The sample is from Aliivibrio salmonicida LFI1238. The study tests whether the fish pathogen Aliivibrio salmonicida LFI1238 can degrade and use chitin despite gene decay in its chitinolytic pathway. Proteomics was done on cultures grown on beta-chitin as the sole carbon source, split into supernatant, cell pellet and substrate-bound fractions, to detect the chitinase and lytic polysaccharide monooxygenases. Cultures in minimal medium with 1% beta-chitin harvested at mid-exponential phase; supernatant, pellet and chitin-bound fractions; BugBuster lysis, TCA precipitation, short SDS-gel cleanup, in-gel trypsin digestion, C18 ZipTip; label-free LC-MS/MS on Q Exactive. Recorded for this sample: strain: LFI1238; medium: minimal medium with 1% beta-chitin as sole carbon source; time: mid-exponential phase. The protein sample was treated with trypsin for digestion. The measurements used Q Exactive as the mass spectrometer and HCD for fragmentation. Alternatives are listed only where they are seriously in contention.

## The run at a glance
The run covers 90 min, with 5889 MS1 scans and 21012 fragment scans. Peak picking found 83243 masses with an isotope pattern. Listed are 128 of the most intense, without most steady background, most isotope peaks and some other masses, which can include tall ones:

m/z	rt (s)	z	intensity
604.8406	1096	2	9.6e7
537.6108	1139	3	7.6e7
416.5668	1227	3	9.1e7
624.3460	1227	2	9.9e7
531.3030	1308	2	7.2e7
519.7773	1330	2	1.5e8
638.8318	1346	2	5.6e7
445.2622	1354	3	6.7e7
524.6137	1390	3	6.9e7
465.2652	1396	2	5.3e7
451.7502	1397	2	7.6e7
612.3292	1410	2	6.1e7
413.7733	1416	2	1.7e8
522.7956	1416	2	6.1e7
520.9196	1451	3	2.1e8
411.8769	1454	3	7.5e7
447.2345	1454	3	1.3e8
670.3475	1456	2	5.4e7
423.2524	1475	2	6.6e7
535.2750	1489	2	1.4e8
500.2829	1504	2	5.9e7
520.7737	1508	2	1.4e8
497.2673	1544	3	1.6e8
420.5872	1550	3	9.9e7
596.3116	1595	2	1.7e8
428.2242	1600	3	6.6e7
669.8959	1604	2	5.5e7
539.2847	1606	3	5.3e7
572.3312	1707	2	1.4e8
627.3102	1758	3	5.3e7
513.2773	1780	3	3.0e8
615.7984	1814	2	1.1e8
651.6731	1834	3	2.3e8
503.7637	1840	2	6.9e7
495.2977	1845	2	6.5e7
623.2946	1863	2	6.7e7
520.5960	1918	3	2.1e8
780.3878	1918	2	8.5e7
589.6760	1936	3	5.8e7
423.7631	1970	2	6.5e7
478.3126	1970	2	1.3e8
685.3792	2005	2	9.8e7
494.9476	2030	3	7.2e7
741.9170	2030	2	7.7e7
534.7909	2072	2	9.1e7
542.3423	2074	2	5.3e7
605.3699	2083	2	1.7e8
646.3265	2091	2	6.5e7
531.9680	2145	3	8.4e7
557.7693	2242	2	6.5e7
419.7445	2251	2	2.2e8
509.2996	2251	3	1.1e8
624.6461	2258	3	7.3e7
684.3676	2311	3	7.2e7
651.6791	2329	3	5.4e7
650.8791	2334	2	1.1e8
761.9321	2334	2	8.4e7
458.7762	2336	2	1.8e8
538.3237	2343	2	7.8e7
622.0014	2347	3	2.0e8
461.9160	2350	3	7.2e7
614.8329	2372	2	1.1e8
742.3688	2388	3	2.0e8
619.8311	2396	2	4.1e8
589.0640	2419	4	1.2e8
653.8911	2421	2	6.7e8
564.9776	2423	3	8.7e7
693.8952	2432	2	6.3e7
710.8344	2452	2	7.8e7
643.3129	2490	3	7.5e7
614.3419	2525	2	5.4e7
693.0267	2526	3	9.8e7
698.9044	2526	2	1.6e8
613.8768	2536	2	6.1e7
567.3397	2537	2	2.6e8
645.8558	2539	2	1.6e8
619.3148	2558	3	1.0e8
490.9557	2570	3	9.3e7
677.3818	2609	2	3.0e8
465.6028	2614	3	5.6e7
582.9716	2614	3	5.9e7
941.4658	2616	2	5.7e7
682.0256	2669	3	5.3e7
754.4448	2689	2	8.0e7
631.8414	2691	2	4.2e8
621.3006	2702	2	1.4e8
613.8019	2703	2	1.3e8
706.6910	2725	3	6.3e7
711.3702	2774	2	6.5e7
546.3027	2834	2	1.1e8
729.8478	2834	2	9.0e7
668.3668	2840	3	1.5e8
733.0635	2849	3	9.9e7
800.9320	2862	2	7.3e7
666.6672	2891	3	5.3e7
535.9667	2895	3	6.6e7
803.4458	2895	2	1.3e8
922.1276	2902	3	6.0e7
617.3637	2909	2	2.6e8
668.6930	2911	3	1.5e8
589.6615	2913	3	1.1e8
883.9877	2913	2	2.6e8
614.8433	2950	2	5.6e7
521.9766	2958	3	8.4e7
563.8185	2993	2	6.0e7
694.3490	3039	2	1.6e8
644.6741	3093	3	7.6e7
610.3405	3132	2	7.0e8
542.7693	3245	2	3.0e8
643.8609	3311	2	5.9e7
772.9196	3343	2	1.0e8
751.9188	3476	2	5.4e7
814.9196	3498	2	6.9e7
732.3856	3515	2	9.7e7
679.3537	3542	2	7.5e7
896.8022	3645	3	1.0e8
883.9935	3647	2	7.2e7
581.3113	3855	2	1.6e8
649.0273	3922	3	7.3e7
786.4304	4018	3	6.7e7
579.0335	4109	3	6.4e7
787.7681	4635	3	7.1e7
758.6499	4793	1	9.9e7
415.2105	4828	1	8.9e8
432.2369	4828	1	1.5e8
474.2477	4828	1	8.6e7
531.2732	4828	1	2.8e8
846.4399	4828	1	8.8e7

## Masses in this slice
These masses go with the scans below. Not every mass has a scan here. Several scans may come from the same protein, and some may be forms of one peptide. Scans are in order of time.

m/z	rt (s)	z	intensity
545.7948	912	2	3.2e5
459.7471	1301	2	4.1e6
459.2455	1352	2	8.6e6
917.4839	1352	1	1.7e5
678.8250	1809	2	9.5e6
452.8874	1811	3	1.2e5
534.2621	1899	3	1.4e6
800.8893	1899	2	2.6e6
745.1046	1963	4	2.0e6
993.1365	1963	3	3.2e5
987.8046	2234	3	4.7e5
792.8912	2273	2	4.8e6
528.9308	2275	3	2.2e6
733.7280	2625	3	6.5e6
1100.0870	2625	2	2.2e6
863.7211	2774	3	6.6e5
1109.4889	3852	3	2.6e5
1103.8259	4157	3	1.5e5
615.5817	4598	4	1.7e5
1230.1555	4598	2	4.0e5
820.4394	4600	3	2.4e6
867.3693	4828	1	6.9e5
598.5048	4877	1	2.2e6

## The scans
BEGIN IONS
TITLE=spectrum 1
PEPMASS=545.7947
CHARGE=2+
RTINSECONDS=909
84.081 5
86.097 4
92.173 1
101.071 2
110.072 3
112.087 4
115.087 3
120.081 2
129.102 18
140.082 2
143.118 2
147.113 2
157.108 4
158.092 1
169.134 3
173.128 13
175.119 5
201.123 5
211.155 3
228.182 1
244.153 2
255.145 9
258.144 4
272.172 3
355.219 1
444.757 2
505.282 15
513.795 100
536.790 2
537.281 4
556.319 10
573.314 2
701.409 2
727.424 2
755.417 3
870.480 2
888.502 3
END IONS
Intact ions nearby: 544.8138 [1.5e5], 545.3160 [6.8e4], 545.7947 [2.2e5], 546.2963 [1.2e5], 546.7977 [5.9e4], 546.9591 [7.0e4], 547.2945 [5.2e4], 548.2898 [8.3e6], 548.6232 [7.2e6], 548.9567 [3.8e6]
Possible sequences:
* RVGPYM(+15.99)VPR (fairly confident, 90%)
Source protein: 3-oxoacyl-[acyl-carrier-protein] synthase 1 (fabB, B6EIW2)
Annotated peaks:
175.119	y1
272.172	y2
573.314	b5
157.108	y1-H2O
158.092	y1-NH3
255.145	y2-NH3
870.480	y8-CH4SO
755.417	b7-CH4SO
228.182	a2
513.795	precursor-CH4SO^2
536.790	precursor-H2O^2
537.281	precursor-NH3^2
112.087	imm(R-NH3)

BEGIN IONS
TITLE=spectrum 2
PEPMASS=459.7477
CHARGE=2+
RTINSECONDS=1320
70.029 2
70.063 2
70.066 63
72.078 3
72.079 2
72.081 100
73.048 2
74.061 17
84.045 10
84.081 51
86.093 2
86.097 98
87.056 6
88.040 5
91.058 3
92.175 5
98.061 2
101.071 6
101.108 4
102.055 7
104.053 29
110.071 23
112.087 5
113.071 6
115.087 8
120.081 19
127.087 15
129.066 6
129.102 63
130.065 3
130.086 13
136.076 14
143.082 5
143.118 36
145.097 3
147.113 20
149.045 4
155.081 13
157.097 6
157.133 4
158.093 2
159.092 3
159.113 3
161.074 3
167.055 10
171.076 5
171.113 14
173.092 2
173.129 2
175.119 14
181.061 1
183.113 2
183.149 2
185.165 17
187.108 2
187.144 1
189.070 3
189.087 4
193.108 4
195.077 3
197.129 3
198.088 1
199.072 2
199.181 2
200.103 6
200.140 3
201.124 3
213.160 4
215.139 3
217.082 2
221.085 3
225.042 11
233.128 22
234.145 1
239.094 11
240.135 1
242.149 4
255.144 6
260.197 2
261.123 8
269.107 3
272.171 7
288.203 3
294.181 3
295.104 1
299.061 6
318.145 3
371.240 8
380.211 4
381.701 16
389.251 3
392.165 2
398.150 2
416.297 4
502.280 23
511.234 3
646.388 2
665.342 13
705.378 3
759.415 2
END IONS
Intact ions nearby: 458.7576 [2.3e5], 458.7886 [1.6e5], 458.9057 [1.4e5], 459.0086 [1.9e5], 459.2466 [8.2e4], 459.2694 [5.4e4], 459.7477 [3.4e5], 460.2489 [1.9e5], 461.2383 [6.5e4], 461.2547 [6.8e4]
Possible sequences:
* VGPYMVPR (confident, 99%)
Source protein: 3-oxoacyl-[acyl-carrier-protein] synthase 1 (fabB, B6EIW2)
Annotated peaks:
175.119	y1
272.171	y2
371.240	y3
502.280	y4
665.342	y5
381.701	y6^2
157.097	b2
158.093	y1-NH3
255.144	y2-NH3
129.102	a2
318.145	int(GPY)
392.165	int(PYM)
70.066	imm(P)
72.081	imm(V)
104.053	imm(M)
112.087	imm(R-NH3)
136.076	imm(Y)

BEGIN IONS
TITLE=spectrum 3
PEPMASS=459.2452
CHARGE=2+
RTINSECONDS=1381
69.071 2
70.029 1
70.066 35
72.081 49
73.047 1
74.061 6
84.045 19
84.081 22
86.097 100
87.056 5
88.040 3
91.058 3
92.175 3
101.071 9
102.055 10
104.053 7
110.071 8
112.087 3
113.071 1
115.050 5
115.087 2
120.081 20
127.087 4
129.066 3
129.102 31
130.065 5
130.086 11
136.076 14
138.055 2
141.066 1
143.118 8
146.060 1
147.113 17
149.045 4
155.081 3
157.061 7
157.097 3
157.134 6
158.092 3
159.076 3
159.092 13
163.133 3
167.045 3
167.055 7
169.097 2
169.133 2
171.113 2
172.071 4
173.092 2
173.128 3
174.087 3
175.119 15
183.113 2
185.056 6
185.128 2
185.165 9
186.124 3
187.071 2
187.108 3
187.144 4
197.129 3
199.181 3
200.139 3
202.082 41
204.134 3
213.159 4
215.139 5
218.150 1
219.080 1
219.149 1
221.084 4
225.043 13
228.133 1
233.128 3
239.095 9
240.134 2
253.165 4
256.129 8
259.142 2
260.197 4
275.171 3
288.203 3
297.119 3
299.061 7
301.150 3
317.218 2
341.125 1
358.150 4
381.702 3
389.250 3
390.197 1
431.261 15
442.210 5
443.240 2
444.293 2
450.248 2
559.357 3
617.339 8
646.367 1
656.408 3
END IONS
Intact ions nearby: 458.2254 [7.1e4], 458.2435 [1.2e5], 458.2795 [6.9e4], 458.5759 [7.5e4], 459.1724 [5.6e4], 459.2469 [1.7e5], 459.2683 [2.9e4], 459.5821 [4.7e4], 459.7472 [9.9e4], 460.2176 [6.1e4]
Possible sequences:
* SNVWGNLK (confident, 99%)
Source protein: 3-oxoacyl-[acyl-carrier-protein] synthase 1 (fabB, B6EIW2)
Annotated peaks:
147.113	y1
260.197	y2
431.261	y4
617.339	y5
202.082	b2
301.150	b3
129.102	y1-H2O
130.086	y1-NH3
185.056	b2-NH3
174.087	a2
358.150	int(WGN)
72.081	imm(V)
84.081	imm(K-NH3)
86.097	imm(L/I)
87.056	imm(N)
159.092	imm(W)

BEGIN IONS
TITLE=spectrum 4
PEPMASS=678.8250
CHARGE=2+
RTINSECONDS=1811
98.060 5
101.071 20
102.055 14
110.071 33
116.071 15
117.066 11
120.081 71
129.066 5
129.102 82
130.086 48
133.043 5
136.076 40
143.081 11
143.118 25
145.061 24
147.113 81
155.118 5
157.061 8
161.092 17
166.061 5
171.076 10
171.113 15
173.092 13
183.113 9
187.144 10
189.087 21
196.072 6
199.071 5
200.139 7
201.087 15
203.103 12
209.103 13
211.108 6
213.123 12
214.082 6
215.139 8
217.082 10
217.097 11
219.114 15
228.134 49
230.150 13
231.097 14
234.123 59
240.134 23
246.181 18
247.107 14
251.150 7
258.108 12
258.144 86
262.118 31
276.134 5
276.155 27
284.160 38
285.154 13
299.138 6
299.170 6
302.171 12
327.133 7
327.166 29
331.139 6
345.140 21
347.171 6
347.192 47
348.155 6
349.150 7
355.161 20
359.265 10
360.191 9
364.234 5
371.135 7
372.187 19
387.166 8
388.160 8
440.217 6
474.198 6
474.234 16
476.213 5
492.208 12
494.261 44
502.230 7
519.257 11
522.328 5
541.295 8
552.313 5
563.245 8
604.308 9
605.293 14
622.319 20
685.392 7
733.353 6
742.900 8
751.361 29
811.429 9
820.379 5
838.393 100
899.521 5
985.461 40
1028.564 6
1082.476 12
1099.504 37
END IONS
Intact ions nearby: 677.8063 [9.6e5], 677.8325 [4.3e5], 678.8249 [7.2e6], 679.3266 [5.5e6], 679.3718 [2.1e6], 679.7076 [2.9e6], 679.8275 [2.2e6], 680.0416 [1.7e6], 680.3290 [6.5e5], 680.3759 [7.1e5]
Possible sequences:
* SGINFSEQFAEK (confident, 99%)
Source protein: 3-oxoacyl-[acyl-carrier-protein] synthase 1 (fabB, B6EIW2)
Annotated peaks:
147.113	y1
276.155	y2
347.192	y3
494.261	y4
622.319	y5
751.361	y6
838.393	y7
985.461	y8
1099.504	y9
145.061	b2
258.144	b3
372.187	b4
519.257	b5
129.102	y1-H2O
130.086	y1-NH3
604.308	y5-H2O
605.293	y5-NH3
733.353	y6-H2O
820.379	y7-H2O
1082.476	y9-NH3
240.134	b3-H2O
355.161	b4-NH3
502.230	b5-NH3
117.066	a2
230.150	a3
143.118	int(GI-CO)
171.113	int(GI)
173.092	int(AE-CO)
199.071	int(SE-H2O)
200.139	int(IN-CO)
201.087	int(AE)
217.082	int(SE)
219.114	int(FA)
228.134	int(IN)
234.123	int(NF-CO)
258.108	int(EQ)
262.118	int(NF)
276.134	int(QF)
285.154	int(GIN)
331.139	int(NFS-H2O)
345.140	int(SEQ)
347.171	int(QFA)
348.155	int(FAE)
349.150	int(NFS)
476.213	int(EQFA)
492.208	int(FSEQ)
101.071	imm(Q)
102.055	imm(E)
120.081	imm(F)
Apparently also in the isolation window: STLIHAGEKAETLYYIVK (3+), giving b2 189.087, y2 246.181, b3 302.171, y3 359.265, y4 522.328, b5 552.313, y5 685.392, y7 899.521, y8 1028.564

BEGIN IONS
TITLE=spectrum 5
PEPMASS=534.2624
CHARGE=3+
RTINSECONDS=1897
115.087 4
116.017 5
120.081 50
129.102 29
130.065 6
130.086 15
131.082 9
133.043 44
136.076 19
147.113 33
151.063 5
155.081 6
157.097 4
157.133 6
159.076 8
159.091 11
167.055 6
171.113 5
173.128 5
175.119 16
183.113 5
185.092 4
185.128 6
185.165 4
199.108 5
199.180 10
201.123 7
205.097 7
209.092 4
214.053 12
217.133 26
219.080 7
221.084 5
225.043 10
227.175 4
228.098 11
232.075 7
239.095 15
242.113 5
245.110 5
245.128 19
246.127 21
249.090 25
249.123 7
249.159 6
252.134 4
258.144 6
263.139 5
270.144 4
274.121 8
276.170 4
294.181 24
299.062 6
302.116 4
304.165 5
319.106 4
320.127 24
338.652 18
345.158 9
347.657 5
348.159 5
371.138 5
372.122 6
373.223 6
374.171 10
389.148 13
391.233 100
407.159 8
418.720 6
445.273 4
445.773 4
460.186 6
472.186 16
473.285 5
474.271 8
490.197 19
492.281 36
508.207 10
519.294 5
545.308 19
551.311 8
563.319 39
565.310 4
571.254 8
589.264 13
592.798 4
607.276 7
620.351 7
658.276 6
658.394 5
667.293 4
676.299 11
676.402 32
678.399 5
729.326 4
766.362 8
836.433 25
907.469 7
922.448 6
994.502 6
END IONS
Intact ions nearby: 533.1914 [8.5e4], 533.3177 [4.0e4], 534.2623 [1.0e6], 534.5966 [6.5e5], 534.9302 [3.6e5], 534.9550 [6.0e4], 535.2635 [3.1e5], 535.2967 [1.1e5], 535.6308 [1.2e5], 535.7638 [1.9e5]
Possible sequences:
* TM(+15.99)ASTVSAC(+57.02)LATPFK (confident, 99%)
Source protein: 3-oxoacyl-[acyl-carrier-protein] synthase 1 (fabB, B6EIW2)
Annotated peaks:
147.113	y1
294.181	y2
391.233	y3
492.281	y4
563.319	y5
676.402	y6
836.433	y7
418.720	y7^2
907.469	y8
994.502	y9
249.090	b2
320.127	b3
407.159	b4
508.207	b5
607.276	b6
129.102	y1-H2O
130.086	y1-NH3
276.170	y2-H2O
373.223	y3-H2O
474.271	y4-H2O
545.308	y5-H2O
658.394	y6-H2O
185.092	b2-CH4SO
302.116	b3-H2O
389.148	b4-H2O
490.197	b5-H2O
589.264	b6-H2O
676.299	b7-H2O
131.082	int(AS-CO)
157.133	int(LA-CO)
159.076	int(AS)
171.113	int(TP-CO)
173.128	int(TV-CO)
183.113	int(TV-H2O)
185.128	int(LA)
199.108	int(TP)
201.123	int(TV)
217.133	int(PF-CO)
219.080	int(M(+15.99)A)
232.075	int(AC(+57.02))
245.128	int(PF)
246.127	int(C(+57.02)L-CO)
252.134	int(ATP-H2O)
258.144	int(VSA)
270.144	int(ATP)
274.121	int(C(+57.02)L)
319.106	int(SAC(+57.02))
345.158	int(AC(+57.02)L)
120.081	imm(F)
133.043	imm(C(cam))

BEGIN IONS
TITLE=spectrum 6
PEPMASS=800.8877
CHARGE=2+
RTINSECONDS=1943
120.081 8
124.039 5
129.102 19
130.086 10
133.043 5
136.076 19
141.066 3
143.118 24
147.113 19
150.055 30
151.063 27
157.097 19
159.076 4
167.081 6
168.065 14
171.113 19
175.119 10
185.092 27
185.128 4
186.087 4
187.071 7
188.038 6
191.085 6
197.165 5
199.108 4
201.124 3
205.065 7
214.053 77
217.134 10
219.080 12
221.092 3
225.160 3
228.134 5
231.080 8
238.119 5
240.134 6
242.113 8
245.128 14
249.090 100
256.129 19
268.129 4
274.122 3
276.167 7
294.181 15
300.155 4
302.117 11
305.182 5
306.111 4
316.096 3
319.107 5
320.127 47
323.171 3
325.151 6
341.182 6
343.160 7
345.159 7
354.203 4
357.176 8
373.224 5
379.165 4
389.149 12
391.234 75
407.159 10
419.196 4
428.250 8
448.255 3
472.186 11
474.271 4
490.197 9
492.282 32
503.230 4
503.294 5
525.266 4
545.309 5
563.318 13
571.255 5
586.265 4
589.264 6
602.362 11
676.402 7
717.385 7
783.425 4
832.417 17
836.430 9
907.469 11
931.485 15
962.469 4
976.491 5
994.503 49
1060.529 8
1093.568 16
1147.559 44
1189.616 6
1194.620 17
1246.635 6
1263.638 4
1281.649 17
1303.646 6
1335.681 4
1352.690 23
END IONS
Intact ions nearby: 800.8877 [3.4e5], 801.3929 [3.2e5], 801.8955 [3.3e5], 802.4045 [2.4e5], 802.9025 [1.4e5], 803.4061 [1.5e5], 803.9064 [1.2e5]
The same neutral mass as scan 5, at another charge. The peaks in common include that scan's y2, y3, y4, y5, y6, y7, y8 and y9.
Possible sequences:
* TM(+15.99)ASTVSAC(+57.02)LATPFK (confident, 99%)
Source protein: 3-oxoacyl-[acyl-carrier-protein] synthase 1 (fabB, B6EIW2)
Annotated peaks:
147.113	y1
294.181	y2
391.234	y3
492.282	y4
563.318	y5
676.402	y6
836.430	y7
907.469	y8
994.503	y9
1093.568	y10
1194.620	y11
1281.649	y12
1352.690	y13
249.090	b2
320.127	b3
407.159	b4
129.102	y1-H2O
130.086	y1-NH3
373.224	y3-H2O
474.271	y4-H2O
545.309	y5-H2O
976.491	y9-H2O
1263.638	y12-H2O
185.092	b2-CH4SO
231.080	b2-H2O
256.129	b3-CH4SO
302.117	b3-H2O
343.160	b4-CH4SO
389.149	b4-H2O
490.197	b5-H2O
589.264	b6-H2O
221.092	a2
379.165	a4
141.066	int(AS-H2O)
159.076	int(AS)
171.113	int(TP-CO)
185.128	int(LA)
191.085	int(M(+15.99)A-CO)
199.108	int(TP)
201.124	int(TV)
217.134	int(PF-CO)
219.080	int(M(+15.99)A)
245.128	int(PF)
274.122	int(C(+57.02)L)
306.111	int(M(+15.99)AS)
319.107	int(SAC(+57.02))
345.159	int(AC(+57.02)L)
120.081	imm(F)
133.043	imm(C(cam))

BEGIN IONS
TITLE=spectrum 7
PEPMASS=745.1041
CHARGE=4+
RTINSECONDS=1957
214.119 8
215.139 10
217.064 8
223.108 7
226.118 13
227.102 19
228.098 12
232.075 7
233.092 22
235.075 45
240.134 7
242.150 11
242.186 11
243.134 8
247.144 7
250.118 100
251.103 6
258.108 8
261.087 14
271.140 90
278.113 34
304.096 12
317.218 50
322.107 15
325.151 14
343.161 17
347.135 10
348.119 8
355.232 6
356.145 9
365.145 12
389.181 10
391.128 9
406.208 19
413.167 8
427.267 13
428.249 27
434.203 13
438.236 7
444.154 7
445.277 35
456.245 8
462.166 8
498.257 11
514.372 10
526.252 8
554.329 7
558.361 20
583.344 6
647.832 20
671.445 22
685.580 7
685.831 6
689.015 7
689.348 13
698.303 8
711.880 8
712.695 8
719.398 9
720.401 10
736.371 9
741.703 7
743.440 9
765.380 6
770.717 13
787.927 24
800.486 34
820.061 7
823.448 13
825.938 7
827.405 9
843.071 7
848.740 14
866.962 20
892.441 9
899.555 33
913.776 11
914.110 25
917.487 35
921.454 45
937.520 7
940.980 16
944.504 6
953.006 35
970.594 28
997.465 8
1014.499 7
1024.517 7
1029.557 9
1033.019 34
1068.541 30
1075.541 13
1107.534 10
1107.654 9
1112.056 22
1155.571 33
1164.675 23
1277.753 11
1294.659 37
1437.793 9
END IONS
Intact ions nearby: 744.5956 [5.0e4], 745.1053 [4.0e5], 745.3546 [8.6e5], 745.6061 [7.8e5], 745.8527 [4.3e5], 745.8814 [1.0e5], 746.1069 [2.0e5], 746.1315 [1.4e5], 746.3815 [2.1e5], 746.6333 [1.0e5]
Possible sequences:
* GVNYSM(+15.99)SSAC(+57.02)ATSAHC(+57.02)IGHAVELIQLGK (confident, 99%)
Source protein: 3-oxoacyl-[acyl-carrier-protein] synthase 1 (fabB, B6EIW2)
Annotated peaks:
317.218	y3
445.277	y4
558.361	y5
671.445	y6
800.486	y7
899.555	y8
970.594	y9
1107.654	y10
554.329	y10^2
1164.675	y11
1277.753	y12
1437.793	y13
719.398	y13^2
787.927	y14^2
823.448	y15^2
866.962	y16^2
917.487	y17^2
953.006	y18^2
1033.019	y19^2
689.015	y19^3
1068.541	y20^2
712.695	y20^3
1112.056	y21^2
741.703	y21^3
1155.571	y22^2
770.717	y22^3
848.740	y24^3
271.140	b3
434.203	b4
427.267	y4-H2O
428.249	y4-NH3
406.208	a4
214.119	int(VN)
215.139	int(EL-CO)
217.064	int(SM(+15.99)-H2O)
223.108	int(YS-CO)
232.075	int(AC(+57.02))
233.092	int(YS-H2O)
235.075	int(SM(+15.99))
242.150	int(IQ)
243.134	int(EL)
250.118	int(NY-CO)
251.103	int(YS)
278.113	int(NY)
304.096	int(SM(+15.99)S-H2O)
322.107	int(SM(+15.99)S)
347.135	int(NYS-H2O)
355.232	int(LIQ)
365.145	int(NYS)
689.348	y19^3+i

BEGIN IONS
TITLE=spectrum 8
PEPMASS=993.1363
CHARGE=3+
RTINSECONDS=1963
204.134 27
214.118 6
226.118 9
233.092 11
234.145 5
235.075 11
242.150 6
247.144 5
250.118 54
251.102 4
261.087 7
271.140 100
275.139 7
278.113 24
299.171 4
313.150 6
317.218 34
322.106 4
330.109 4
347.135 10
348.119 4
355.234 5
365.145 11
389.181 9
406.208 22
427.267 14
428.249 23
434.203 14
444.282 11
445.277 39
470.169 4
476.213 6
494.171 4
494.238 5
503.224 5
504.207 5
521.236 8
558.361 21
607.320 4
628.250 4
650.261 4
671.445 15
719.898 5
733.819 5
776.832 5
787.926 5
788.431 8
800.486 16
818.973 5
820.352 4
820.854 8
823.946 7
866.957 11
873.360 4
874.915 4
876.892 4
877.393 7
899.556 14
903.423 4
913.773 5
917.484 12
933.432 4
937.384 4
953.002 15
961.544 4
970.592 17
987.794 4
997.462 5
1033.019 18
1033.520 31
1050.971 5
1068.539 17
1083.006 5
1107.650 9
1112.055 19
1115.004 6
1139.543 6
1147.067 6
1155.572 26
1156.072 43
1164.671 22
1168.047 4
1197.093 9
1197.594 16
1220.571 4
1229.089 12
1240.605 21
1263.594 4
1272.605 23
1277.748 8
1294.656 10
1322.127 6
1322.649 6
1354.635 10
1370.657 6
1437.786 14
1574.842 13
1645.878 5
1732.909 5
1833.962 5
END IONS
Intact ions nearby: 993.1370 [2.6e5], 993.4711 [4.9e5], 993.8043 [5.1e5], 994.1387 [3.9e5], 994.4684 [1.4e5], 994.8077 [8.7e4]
The same neutral mass as scan 7, at another charge and at about the same time. Recurring here: that scan's y14^2, y16^2, y17^2, y18^2, y19^2, y20^2, y21^2 and y22^2.
Possible sequences:
* GVNYSM(+15.99)SSAC(+57.02)ATSAHC(+57.02)IGHAVELIQLGK (confident, 99%)
Source protein: 3-oxoacyl-[acyl-carrier-protein] synthase 1 (fabB, B6EIW2)
Annotated peaks:
204.134	y2
317.218	y3
445.277	y4
558.361	y5
671.445	y6
800.486	y7
899.556	y8
970.592	y9
1107.650	y10
1164.671	y11
1277.748	y12
1437.786	y13
1574.842	y14
787.926	y14^2
1645.878	y15
1732.909	y16
866.957	y16^2
1833.962	y17
917.484	y17^2
953.002	y18^2
1033.019	y19^2
1068.539	y20^2
1112.055	y21^2
1155.572	y22^2
1229.089	y23^2
1272.605	y24^2
271.140	b3
434.203	b4
521.236	b5
427.267	y4-H2O
428.249	y4-NH3
1197.093	y23-CH4SO^2
1220.571	y23-NH3^2
1240.605	y24-CH4SO^2
1263.594	y24-H2O^2
503.224	b5-H2O
504.207	b5-NH3
650.261	b6-H2O
406.208	a4
214.118	int(VN)
233.092	int(YS-H2O)
235.075	int(SM(+15.99))
242.150	int(IQ)
250.118	int(NY-CO)
251.102	int(YS)
278.113	int(NY)
299.171	int(QLG)
322.106	int(SM(+15.99)S)
347.135	int(NYS-H2O)
355.234	int(LIQ)
365.145	int(NYS)
788.431	y14^2+i
1033.520	y19^2+i
1156.072	y22^2+i
1197.594	y23-CH4SO^2+i

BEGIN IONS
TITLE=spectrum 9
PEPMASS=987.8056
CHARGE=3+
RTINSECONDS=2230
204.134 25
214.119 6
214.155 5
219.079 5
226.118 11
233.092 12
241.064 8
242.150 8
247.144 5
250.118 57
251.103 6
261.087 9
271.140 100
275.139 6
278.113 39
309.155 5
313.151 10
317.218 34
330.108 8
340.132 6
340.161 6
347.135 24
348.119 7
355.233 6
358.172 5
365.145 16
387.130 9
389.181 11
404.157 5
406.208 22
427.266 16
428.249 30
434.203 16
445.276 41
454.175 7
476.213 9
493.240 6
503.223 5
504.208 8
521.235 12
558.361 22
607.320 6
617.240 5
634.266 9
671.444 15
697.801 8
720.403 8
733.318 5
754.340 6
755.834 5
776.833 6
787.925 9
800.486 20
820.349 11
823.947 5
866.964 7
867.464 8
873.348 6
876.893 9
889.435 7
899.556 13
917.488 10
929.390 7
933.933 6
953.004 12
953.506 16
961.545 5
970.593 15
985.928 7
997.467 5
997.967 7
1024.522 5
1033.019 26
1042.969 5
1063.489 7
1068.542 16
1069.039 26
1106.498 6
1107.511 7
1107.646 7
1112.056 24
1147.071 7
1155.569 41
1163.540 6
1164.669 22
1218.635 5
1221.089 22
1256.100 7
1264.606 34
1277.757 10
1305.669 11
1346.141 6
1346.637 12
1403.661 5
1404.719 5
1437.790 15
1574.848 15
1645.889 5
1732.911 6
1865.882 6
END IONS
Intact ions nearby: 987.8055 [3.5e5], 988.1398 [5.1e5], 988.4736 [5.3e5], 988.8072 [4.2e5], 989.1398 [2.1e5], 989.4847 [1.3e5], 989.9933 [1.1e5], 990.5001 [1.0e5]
Relative to scan 8, this peptide measures about 15.99 Da lighter. Recurring here: that scan's y16, y16^2, y17^2, y18^2, y19^2, y20^2, y21^2 and y22^2. Moved by the same mass, divided by the ion's charge: scan 8's y23^2 to 1221.089, y24^2 to 1264.606.
Possible sequences:
* GVNYSMSSAC(+57.02)ATSAHC(+57.02)IGHAVELIQLGK (confident, 99%)
Source protein: 3-oxoacyl-[acyl-carrier-protein] synthase 1 (fabB, B6EIW2)
Annotated peaks:
204.134	y2
317.218	y3
445.276	y4
558.361	y5
671.444	y6
800.486	y7
899.556	y8
970.593	y9
1107.646	y10
1164.669	y11
1277.757	y12
1437.790	y13
1574.848	y14
787.925	y14^2
1645.889	y15
1732.911	y16
866.964	y16^2
917.488	y17^2
953.004	y18^2
1033.019	y19^2
1068.542	y20^2
1112.056	y21^2
1155.569	y22^2
1221.089	y23^2
1264.606	y24^2
1346.141	y25^2
271.140	b3
434.203	b4
521.235	b5
427.266	y4-H2O
428.249	y4-NH3
1256.100	y24-NH3^2
503.223	b5-H2O
504.208	b5-NH3
634.266	b6-H2O
406.208	a4
493.240	a5
214.119	int(VN)
214.155	int(IQ-CO)
219.079	int(SM)
233.092	int(YS-H2O)
242.150	int(IQ)
250.118	int(NY-CO)
251.103	int(YS)
278.113	int(NY)
347.135	int(NYS-H2O)
355.233	int(LIQ)
365.145	int(NYS)
404.157	int(AC(+57.02)AT)
867.464	y16^2+i
953.506	y18^2+i
1069.039	y20^2+i
1346.637	y25^2+i

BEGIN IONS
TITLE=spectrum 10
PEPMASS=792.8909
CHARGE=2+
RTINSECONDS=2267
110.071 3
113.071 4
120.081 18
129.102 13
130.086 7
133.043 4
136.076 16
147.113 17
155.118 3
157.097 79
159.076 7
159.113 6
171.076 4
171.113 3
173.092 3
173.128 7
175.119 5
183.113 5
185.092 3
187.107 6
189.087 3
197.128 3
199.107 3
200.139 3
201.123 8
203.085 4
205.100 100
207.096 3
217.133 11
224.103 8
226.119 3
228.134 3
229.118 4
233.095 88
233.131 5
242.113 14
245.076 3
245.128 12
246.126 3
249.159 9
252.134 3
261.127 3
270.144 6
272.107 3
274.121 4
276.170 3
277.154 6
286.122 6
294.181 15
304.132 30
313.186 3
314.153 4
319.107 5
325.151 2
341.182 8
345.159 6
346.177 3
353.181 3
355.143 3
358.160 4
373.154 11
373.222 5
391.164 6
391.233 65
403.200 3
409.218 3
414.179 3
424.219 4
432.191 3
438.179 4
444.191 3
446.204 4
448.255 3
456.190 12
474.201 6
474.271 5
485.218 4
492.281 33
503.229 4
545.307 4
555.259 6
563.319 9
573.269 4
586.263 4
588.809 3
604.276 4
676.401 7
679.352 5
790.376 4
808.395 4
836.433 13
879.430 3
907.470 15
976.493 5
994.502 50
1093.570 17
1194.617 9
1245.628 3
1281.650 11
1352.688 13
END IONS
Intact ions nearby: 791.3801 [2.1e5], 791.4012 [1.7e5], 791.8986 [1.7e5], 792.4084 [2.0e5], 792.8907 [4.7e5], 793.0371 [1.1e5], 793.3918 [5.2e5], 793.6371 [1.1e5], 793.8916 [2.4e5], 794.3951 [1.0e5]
Against scan 6, the neutral mass is about 15.99 Da lighter. The peaks in common include scan 6's y6, y7, y8, y9, y10, y11, y12 and y13. Shifted by that mass: that scan's b2 to 233.095, b3 to 304.132, b4 to 391.164.
Possible sequences:
* TMASTVSAC(+57.02)LATPFK (confident, 99%)
Source protein: 3-oxoacyl-[acyl-carrier-protein] synthase 1 (fabB, B6EIW2)
Annotated peaks:
147.113	y1
294.181	y2
391.233	y3
492.281	y4
563.319	y5
676.401	y6
836.433	y7
907.470	y8
994.502	y9
1093.570	y10
1194.617	y11
1281.650	y12
1352.688	y13
233.095	b2
304.132	b3
391.164	b4
129.102	y1-H2O
130.086	y1-NH3
276.170	y2-H2O
277.154	y2-NH3
373.222	y3-H2O
474.271	y4-H2O
545.307	y5-H2O
976.493	y9-H2O
588.809	y11-H2O^2
286.122	b3-H2O
373.154	b4-H2O
474.201	b5-H2O
573.269	b6-H2O
205.100	a2
159.076	int(AS)
159.113	int(VS-CO)
171.076	int(ST-H2O)
171.113	int(TP-CO)
173.092	int(AT)
173.128	int(TV-CO)
183.113	int(TV-H2O)
187.107	int(VS)
189.087	int(ST)
199.107	int(TP)
201.123	int(TV)
203.085	int(MA)
217.133	int(PF-CO)
245.128	int(PF)
246.126	int(C(+57.02)L-CO)
252.134	int(ATP-H2O)
270.144	int(ATP)
274.121	int(C(+57.02)L)
319.107	int(SAC(+57.02))
345.159	int(AC(+57.02)L)
346.177	int(TPF)
432.191	int(SAC(+57.02)L)
446.204	int(C(+57.02)LAT)
120.081	imm(F)
133.043	imm(C(cam))

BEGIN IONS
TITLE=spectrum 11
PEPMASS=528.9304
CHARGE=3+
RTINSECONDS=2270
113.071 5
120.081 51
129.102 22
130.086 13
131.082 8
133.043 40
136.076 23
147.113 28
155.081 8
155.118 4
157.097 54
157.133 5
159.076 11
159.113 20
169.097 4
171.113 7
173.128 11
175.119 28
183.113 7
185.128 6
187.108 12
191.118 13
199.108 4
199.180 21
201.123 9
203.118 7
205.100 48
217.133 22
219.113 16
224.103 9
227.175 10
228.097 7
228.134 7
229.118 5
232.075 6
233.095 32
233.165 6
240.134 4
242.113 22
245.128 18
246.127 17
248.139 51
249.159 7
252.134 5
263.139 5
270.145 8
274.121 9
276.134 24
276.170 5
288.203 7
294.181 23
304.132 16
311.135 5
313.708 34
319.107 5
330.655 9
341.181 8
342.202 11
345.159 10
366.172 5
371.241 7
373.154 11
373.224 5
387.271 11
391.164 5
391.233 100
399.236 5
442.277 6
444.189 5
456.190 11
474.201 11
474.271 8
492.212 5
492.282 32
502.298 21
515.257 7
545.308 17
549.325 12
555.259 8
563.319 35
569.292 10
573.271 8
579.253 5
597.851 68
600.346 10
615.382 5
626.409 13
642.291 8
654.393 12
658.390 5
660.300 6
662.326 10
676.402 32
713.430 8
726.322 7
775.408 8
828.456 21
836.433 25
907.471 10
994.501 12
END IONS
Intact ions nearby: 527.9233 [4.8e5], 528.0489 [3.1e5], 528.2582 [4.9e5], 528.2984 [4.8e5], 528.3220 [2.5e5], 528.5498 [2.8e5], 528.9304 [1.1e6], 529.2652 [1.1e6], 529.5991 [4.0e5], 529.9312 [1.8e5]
The same neutral mass as scan 10, in a different charge state and at about the same time. The peaks in common include scan 10's y2, y3, y4, y5, y6, y7, y8 and y9.
Possible sequences:
* TMASTVSAC(+57.02)LATPFK (confident, 99%)
Source protein: 3-oxoacyl-[acyl-carrier-protein] synthase 1 (fabB, B6EIW2)
Annotated peaks:
147.113	y1
294.181	y2
391.233	y3
492.282	y4
563.319	y5
676.402	y6
836.433	y7
907.471	y8
994.501	y9
233.095	b2
304.132	b3
391.164	b4
492.212	b5
129.102	y1-H2O
130.086	y1-NH3
276.170	y2-H2O
373.224	y3-H2O
474.271	y4-H2O
545.308	y5-H2O
658.390	y6-H2O
373.154	b4-H2O
474.201	b5-H2O
573.271	b6-H2O
660.300	b7-H2O
205.100	a2
276.134	a3
252.134	int(ATP-H2O)
270.145	int(ATP)
319.107	int(SAC(+57.02))
345.159	int(AC(+57.02)L)
120.081	imm(F)
133.043	imm(C(cam))
Apparently also in the isolation window: ILDLASPIGR (2+), giving y1 175.119, b2 227.175, b3 342.202, y4 442.277, y6 600.346, y7 713.430, y8 828.456

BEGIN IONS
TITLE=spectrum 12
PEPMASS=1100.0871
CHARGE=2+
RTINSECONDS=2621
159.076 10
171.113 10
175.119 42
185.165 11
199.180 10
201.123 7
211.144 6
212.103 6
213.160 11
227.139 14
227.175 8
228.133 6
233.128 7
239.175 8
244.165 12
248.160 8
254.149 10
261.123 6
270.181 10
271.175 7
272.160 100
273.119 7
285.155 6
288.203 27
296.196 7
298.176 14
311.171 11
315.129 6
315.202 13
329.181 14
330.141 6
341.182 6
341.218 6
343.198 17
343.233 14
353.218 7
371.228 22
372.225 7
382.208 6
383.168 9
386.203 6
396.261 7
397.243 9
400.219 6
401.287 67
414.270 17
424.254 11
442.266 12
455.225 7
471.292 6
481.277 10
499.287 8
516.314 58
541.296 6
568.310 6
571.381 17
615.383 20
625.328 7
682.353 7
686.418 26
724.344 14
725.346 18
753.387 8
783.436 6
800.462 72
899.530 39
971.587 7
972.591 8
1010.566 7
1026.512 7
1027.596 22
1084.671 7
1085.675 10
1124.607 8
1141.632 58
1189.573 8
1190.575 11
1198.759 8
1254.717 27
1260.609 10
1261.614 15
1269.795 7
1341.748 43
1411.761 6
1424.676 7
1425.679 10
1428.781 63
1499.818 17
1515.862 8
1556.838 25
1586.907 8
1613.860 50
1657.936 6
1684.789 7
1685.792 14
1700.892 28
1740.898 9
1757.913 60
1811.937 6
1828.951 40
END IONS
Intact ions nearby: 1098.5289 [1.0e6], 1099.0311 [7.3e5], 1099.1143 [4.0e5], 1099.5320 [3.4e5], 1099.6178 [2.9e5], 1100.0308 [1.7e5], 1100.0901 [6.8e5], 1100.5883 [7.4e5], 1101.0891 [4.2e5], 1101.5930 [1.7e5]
Possible sequences:
* TGIVAGSGGASSLNQVNAVDILR (confident, 99%)
Source protein: 3-oxoacyl-[acyl-carrier-protein] synthase 1 (fabB, B6EIW2)
Annotated peaks:
175.119	y1
288.203	y2
401.287	y3
516.314	y4
615.383	y5
686.418	y6
800.462	y7
899.530	y8
1027.596	y9
1141.632	y10
1254.717	y11
1341.748	y12
1428.781	y13
1499.818	y14
1556.838	y15
1613.860	y16
1700.892	y17
1757.913	y18
1828.951	y19
159.076	b2
272.160	b3
371.228	b4
442.266	b5
499.287	b6
271.175	y2-NH3
783.436	y7-NH3
1010.566	y9-NH3
1124.607	y10-NH3
1411.761	y13-NH3
1740.898	y18-NH3
1811.937	y19-NH3
254.149	b3-H2O
353.218	b4-H2O
424.254	b5-H2O
481.277	b6-H2O
568.310	b7-H2O
625.328	b8-H2O
682.353	b9-H2O
753.387	b10-H2O
244.165	a3
343.233	a4
414.270	a5
471.292	a6
171.113	int(GI)
185.165	int(IV-CO)
199.180	int(IL-CO)
201.123	int(SL)
213.160	int(IV)
227.175	int(IL)
228.133	int(LN)
270.181	int(GIV)
273.119	int(AGSG)
285.155	int(VNA)
341.218	int(GIVA)

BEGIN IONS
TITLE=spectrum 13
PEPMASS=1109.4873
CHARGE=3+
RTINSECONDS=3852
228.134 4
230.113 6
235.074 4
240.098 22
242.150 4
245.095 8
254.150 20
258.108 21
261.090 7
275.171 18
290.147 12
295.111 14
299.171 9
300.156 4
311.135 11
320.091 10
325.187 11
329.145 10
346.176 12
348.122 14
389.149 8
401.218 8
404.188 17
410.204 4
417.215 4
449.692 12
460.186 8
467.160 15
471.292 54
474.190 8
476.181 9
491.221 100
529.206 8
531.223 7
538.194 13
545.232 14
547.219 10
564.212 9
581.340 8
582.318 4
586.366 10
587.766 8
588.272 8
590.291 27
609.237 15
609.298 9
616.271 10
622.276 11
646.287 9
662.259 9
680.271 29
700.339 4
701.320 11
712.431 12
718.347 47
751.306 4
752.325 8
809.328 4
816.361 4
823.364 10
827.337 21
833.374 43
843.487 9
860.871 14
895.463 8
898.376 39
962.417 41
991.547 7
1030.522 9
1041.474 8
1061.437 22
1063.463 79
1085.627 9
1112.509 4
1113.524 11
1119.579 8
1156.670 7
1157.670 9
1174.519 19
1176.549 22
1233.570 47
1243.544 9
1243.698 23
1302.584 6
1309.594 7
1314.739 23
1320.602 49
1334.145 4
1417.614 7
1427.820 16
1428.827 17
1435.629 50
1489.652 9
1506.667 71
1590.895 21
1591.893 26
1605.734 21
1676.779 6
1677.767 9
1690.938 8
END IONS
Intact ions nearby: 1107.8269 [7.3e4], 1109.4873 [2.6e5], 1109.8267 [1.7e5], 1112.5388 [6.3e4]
Possible sequences:
* FM(+15.99)GDAAAFAYISMEQAVADSGLTEDQVSNDR with an M+1 precursor (leaning, 75%)
* FM(+15.99)GDAAAFAYISMEQ(+0.98)AVADSGLTEDQVSNDR (doubtful, 10%)
The extra dalton could be deamidation or an isotope peak.
Source protein: 3-oxoacyl-[acyl-carrier-protein] synthase 1 (fabB, B6EIW2)
Annotated peaks (best match):
290.147	y2
404.188	y3
491.221	y4
590.291	y5
718.347	y6
833.374	y7
962.417	y8
1063.463	y9
1176.549	y10
1233.570	y11
1320.602	y12
1435.629	y13
1506.667	y14
1605.734	y15
1676.779	y16
295.111	b2
467.160	b4
538.194	b5
609.237	b6
680.271	b7
827.337	b8
898.376	b9
1061.437	b10
1174.519	b11
474.190	y4-NH3
700.339	y6-H2O
701.320	y6-NH3
1302.584	y12-H2O
1417.614	y13-H2O
1489.652	y14-NH3
545.232	b6-CH4SO
616.271	b7-CH4SO
662.259	b7-H2O
809.328	b8-H2O
1243.544	b12-H2O
228.134	int(QV)
230.113	int(EQ-CO)
240.098	int(EQ-H2O)
242.150	int(AVA)
258.108	int(EQ)
261.090	int(ME)
299.171	int(QAV)
311.135	int(EQA-H2O)
320.091	int(M(+15.99)GD)
329.145	int(EQA)
348.122	int(SME)
389.149	int(MEQ)
460.186	int(MEQA)
476.181	int(SMEQ)

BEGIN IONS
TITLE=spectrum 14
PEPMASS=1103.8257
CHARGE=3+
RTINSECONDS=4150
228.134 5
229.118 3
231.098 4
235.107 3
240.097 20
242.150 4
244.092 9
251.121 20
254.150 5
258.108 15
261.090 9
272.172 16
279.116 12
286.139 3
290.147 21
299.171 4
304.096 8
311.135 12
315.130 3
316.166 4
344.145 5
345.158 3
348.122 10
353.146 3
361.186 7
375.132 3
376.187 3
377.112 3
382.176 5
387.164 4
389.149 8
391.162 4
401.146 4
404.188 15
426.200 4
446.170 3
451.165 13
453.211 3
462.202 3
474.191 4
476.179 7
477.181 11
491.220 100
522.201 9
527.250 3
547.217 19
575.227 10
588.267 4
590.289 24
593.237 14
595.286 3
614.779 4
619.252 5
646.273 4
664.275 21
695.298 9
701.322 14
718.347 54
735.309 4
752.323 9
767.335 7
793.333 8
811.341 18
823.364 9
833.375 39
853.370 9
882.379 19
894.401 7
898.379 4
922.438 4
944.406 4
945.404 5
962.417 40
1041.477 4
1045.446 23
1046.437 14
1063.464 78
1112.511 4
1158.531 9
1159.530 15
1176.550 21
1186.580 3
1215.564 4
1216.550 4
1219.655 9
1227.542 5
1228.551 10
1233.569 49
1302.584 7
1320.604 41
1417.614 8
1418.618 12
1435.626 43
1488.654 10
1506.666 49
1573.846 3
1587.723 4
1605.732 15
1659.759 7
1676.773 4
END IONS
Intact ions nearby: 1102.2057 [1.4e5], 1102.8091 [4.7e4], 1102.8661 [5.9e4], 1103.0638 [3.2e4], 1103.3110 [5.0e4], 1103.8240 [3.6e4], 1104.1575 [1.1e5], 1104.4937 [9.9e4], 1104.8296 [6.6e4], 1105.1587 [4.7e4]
Possible sequences:
* FMGDAAAFAYISMEQAVADSGLTEDQVSNDR (confident, 99%)
Source protein: 3-oxoacyl-[acyl-carrier-protein] synthase 1 (fabB, B6EIW2)
Annotated peaks:
290.147	y2
404.188	y3
491.220	y4
590.289	y5
718.347	y6
833.375	y7
962.417	y8
1063.464	y9
1176.550	y10
1233.569	y11
1320.604	y12
1435.626	y13
1506.666	y14
1605.732	y15
1676.773	y16
279.116	b2
451.165	b4
522.201	b5
593.237	b6
664.275	b7
811.341	b8
882.379	b9
1045.446	b10
1158.531	b11
387.164	y3-NH3
474.191	y4-NH3
701.322	y6-NH3
944.406	y8-H2O
1046.437	y9-NH3
1159.530	y10-NH3
1215.564	y11-H2O
1216.550	y11-NH3
1302.584	y12-H2O
1417.614	y13-H2O
1488.654	y14-H2O
1587.723	y15-H2O
894.401	y17-NH3^2
575.227	b6-H2O
793.333	b8-H2O
1227.542	b12-H2O
251.121	a2
228.134	int(QV)
231.098	int(TE)
235.107	int(AY)
240.097	int(EQ-H2O)
242.150	int(AVA)
244.092	int(DQ)
258.108	int(EQ)
261.090	int(ME)
286.139	int(VAD)
299.171	int(QAV)
304.096	int(MGD)
315.130	int(GDAA)
348.122	int(SME)
361.186	int(AAAF)
375.132	int(MGDA)
382.176	int(FAY)
389.149	int(MEQ)
453.211	int(AFAY)
476.179	int(SMEQ)
945.404	y8-H2O+i
1418.618	y13-H2O+i

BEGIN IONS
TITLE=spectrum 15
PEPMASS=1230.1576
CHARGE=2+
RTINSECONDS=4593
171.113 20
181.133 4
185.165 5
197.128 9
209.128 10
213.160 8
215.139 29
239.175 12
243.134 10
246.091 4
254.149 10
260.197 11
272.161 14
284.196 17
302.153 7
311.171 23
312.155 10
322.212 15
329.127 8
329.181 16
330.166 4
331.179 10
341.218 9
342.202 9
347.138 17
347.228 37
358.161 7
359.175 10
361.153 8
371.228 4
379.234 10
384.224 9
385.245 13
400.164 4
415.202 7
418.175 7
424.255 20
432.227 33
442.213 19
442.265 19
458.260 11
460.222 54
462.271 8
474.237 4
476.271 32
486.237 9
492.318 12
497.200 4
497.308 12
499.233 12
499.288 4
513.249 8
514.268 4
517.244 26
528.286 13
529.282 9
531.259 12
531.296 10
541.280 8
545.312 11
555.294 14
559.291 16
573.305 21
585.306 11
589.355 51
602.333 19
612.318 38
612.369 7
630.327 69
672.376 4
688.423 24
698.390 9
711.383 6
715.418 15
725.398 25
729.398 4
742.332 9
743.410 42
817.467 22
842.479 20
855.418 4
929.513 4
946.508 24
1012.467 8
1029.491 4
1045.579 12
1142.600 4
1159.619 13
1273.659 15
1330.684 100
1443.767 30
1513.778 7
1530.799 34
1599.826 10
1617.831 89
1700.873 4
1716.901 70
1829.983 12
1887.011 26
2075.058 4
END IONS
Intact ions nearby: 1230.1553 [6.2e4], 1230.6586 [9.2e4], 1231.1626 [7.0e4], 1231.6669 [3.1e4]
Possible sequences:
* AVITGMGIVSSIGNNVEEVLESLK (confident, 99%)
Source protein: 3-oxoacyl-[acyl-carrier-protein] synthase 1 (fabB, B6EIW2)
Annotated peaks:
260.197	y2
347.228	y3
476.271	y4
589.355	y5
688.423	y6
817.467	y7
946.508	y8
1045.579	y9
1159.619	y10
1273.659	y11
1330.684	y12
1443.767	y13
1530.799	y14
1617.831	y15
1716.901	y16
1829.983	y17
1887.011	y18
2075.058	y20
171.113	b2
284.196	b3
385.245	b4
442.265	b5
573.305	b6
630.327	b7
743.410	b8
842.479	b9
929.513	b10
458.260	y4-H2O
1142.600	y10-NH3
1599.826	y15-H2O
424.255	b5-H2O
555.294	b6-H2O
612.318	b7-H2O
725.398	b8-H2O
545.312	a6
602.333	a7
715.418	a8
185.165	int(VI-CO)
197.128	int(IT-H2O)
213.160	int(VI)
215.139	int(IT)
243.134	int(LE)
246.091	int(GMG)
254.149	int(ITG-H2O)
272.161	int(ITG)
302.153	int(MGI)
312.155	int(LES-H2O)
330.166	int(LES)
342.202	int(EVL)
347.138	int(TGMG)
358.161	int(VEE)
359.175	int(GMGI)
371.228	int(VITG)

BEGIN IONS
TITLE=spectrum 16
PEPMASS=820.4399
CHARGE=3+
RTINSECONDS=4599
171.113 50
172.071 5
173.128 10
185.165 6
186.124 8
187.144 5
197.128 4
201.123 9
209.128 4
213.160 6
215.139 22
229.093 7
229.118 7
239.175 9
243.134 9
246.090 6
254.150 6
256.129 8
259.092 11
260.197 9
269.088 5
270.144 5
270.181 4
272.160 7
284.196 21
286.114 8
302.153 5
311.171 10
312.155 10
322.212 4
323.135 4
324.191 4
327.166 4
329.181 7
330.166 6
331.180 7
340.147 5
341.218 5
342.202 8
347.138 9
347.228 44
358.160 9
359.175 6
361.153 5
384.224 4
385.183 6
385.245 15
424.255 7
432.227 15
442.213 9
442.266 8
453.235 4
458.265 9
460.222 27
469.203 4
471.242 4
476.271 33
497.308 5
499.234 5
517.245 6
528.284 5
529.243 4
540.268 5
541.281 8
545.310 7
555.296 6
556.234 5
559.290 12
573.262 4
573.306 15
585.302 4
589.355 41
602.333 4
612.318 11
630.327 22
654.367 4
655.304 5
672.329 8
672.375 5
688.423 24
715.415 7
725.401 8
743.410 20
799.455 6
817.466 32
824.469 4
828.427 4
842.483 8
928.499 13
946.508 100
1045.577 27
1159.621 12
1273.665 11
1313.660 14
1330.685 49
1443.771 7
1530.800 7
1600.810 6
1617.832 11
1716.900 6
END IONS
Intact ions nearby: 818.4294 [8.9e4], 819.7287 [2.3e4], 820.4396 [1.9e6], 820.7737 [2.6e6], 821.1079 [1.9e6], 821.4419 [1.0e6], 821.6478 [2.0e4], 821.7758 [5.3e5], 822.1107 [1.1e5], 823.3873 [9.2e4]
Same neutral mass as scan 15, in a different charge state and at about the same time. Recurring here: that scan's y9, y10, y11, y12, y13, y14, y15 and y16.
Possible sequences:
* AVITGMGIVSSIGNNVEEVLESLK (confident, 99%)
Source protein: 3-oxoacyl-[acyl-carrier-protein] synthase 1 (fabB, B6EIW2)
Annotated peaks:
260.197	y2
347.228	y3
476.271	y4
589.355	y5
688.423	y6
817.466	y7
946.508	y8
1045.577	y9
1159.621	y10
1273.665	y11
1330.685	y12
1443.771	y13
1530.800	y14
1617.832	y15
1716.900	y16
171.113	b2
284.196	b3
385.245	b4
442.266	b5
573.306	b6
630.327	b7
743.410	b8
842.483	b9
458.265	y4-H2O
799.455	y7-H2O
928.499	y8-H2O
1313.660	y12-NH3
1600.810	y15-NH3
424.255	b5-H2O
555.296	b6-H2O
612.318	b7-H2O
725.401	b8-H2O
824.469	b9-H2O
545.310	a6
602.333	a7
715.415	a8
172.071	int(GN)
173.128	int(SI-CO)
185.165	int(VI-CO)
187.144	int(IT-CO)
197.128	int(IT-H2O)
201.123	int(SI)
213.160	int(VI)
215.139	int(IT)
229.093	int(NN)
229.118	int(VE)
243.134	int(LE)
246.090	int(GMG)
254.150	int(ITG-H2O)
259.092	int(EE)
270.181	int(GIV)
272.160	int(ITG)
286.114	int(GNN)
302.153	int(MGI)
312.155	int(LES-H2O)
324.191	int(EVL-H2O)
330.166	int(LES)
342.202	int(EVL)
347.138	int(TGMG)
358.160	int(VEE)
359.175	int(GMGI)
385.183	int(GNNV)
471.242	int(EEVL)

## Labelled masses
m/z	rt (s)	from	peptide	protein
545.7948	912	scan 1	RVGPYM(+15.99)VPR	fabB
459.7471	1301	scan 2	VGPYMVPR	fabB
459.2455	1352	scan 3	SNVWGNLK	fabB
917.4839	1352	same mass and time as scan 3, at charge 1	SNVWGNLK	fabB
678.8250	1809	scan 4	SGINFSEQFAEK	fabB
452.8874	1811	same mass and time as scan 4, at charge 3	SGINFSEQFAEK	fabB
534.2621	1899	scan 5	TM(+15.99)ASTVSAC(+57.02)LATPFK	fabB
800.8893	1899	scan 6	TM(+15.99)ASTVSAC(+57.02)LATPFK	fabB
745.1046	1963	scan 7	GVNYSM(+15.99)SSAC(+57.02)ATSAHC(+57.02)IGHAVELIQLGK	fabB
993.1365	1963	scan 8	GVNYSM(+15.99)SSAC(+57.02)ATSAHC(+57.02)IGHAVELIQLGK	fabB
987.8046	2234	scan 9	GVNYSMSSAC(+57.02)ATSAHC(+57.02)IGHAVELIQLGK	fabB
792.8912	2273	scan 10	TMASTVSAC(+57.02)LATPFK	fabB
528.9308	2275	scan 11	TMASTVSAC(+57.02)LATPFK	fabB
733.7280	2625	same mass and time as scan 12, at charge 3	TGIVAGSGGASSLNQVNAVDILR	fabB
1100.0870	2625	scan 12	TGIVAGSGGASSLNQVNAVDILR	fabB
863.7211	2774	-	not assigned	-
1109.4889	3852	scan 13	FM(+15.99)GDAAAFAYISMEQAVADSGLTEDQVSNDR with an M+1 precursor (uncertain)	fabB
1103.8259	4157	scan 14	FMGDAAAFAYISMEQAVADSGLTEDQVSNDR	fabB
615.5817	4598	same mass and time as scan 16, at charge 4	AVITGMGIVSSIGNNVEEVLESLK	fabB
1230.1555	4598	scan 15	AVITGMGIVSSIGNNVEEVLESLK	fabB
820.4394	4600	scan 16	AVITGMGIVSSIGNNVEEVLESLK	fabB
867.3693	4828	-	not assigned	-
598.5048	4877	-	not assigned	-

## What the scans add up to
- Scans 1, 2, 3, 4, 5, 6, 7, 8, 9, 10, 11, 12, 13, 14, 15 and 16: 9 peptides of 3-oxoacyl-[acyl-carrier-protein] synthase 1 (fabB, B6EIW2). These scans cover residues 4-27, 31-42, 46-53, 67-120, 126-149 and 152-179 of its 403 residues.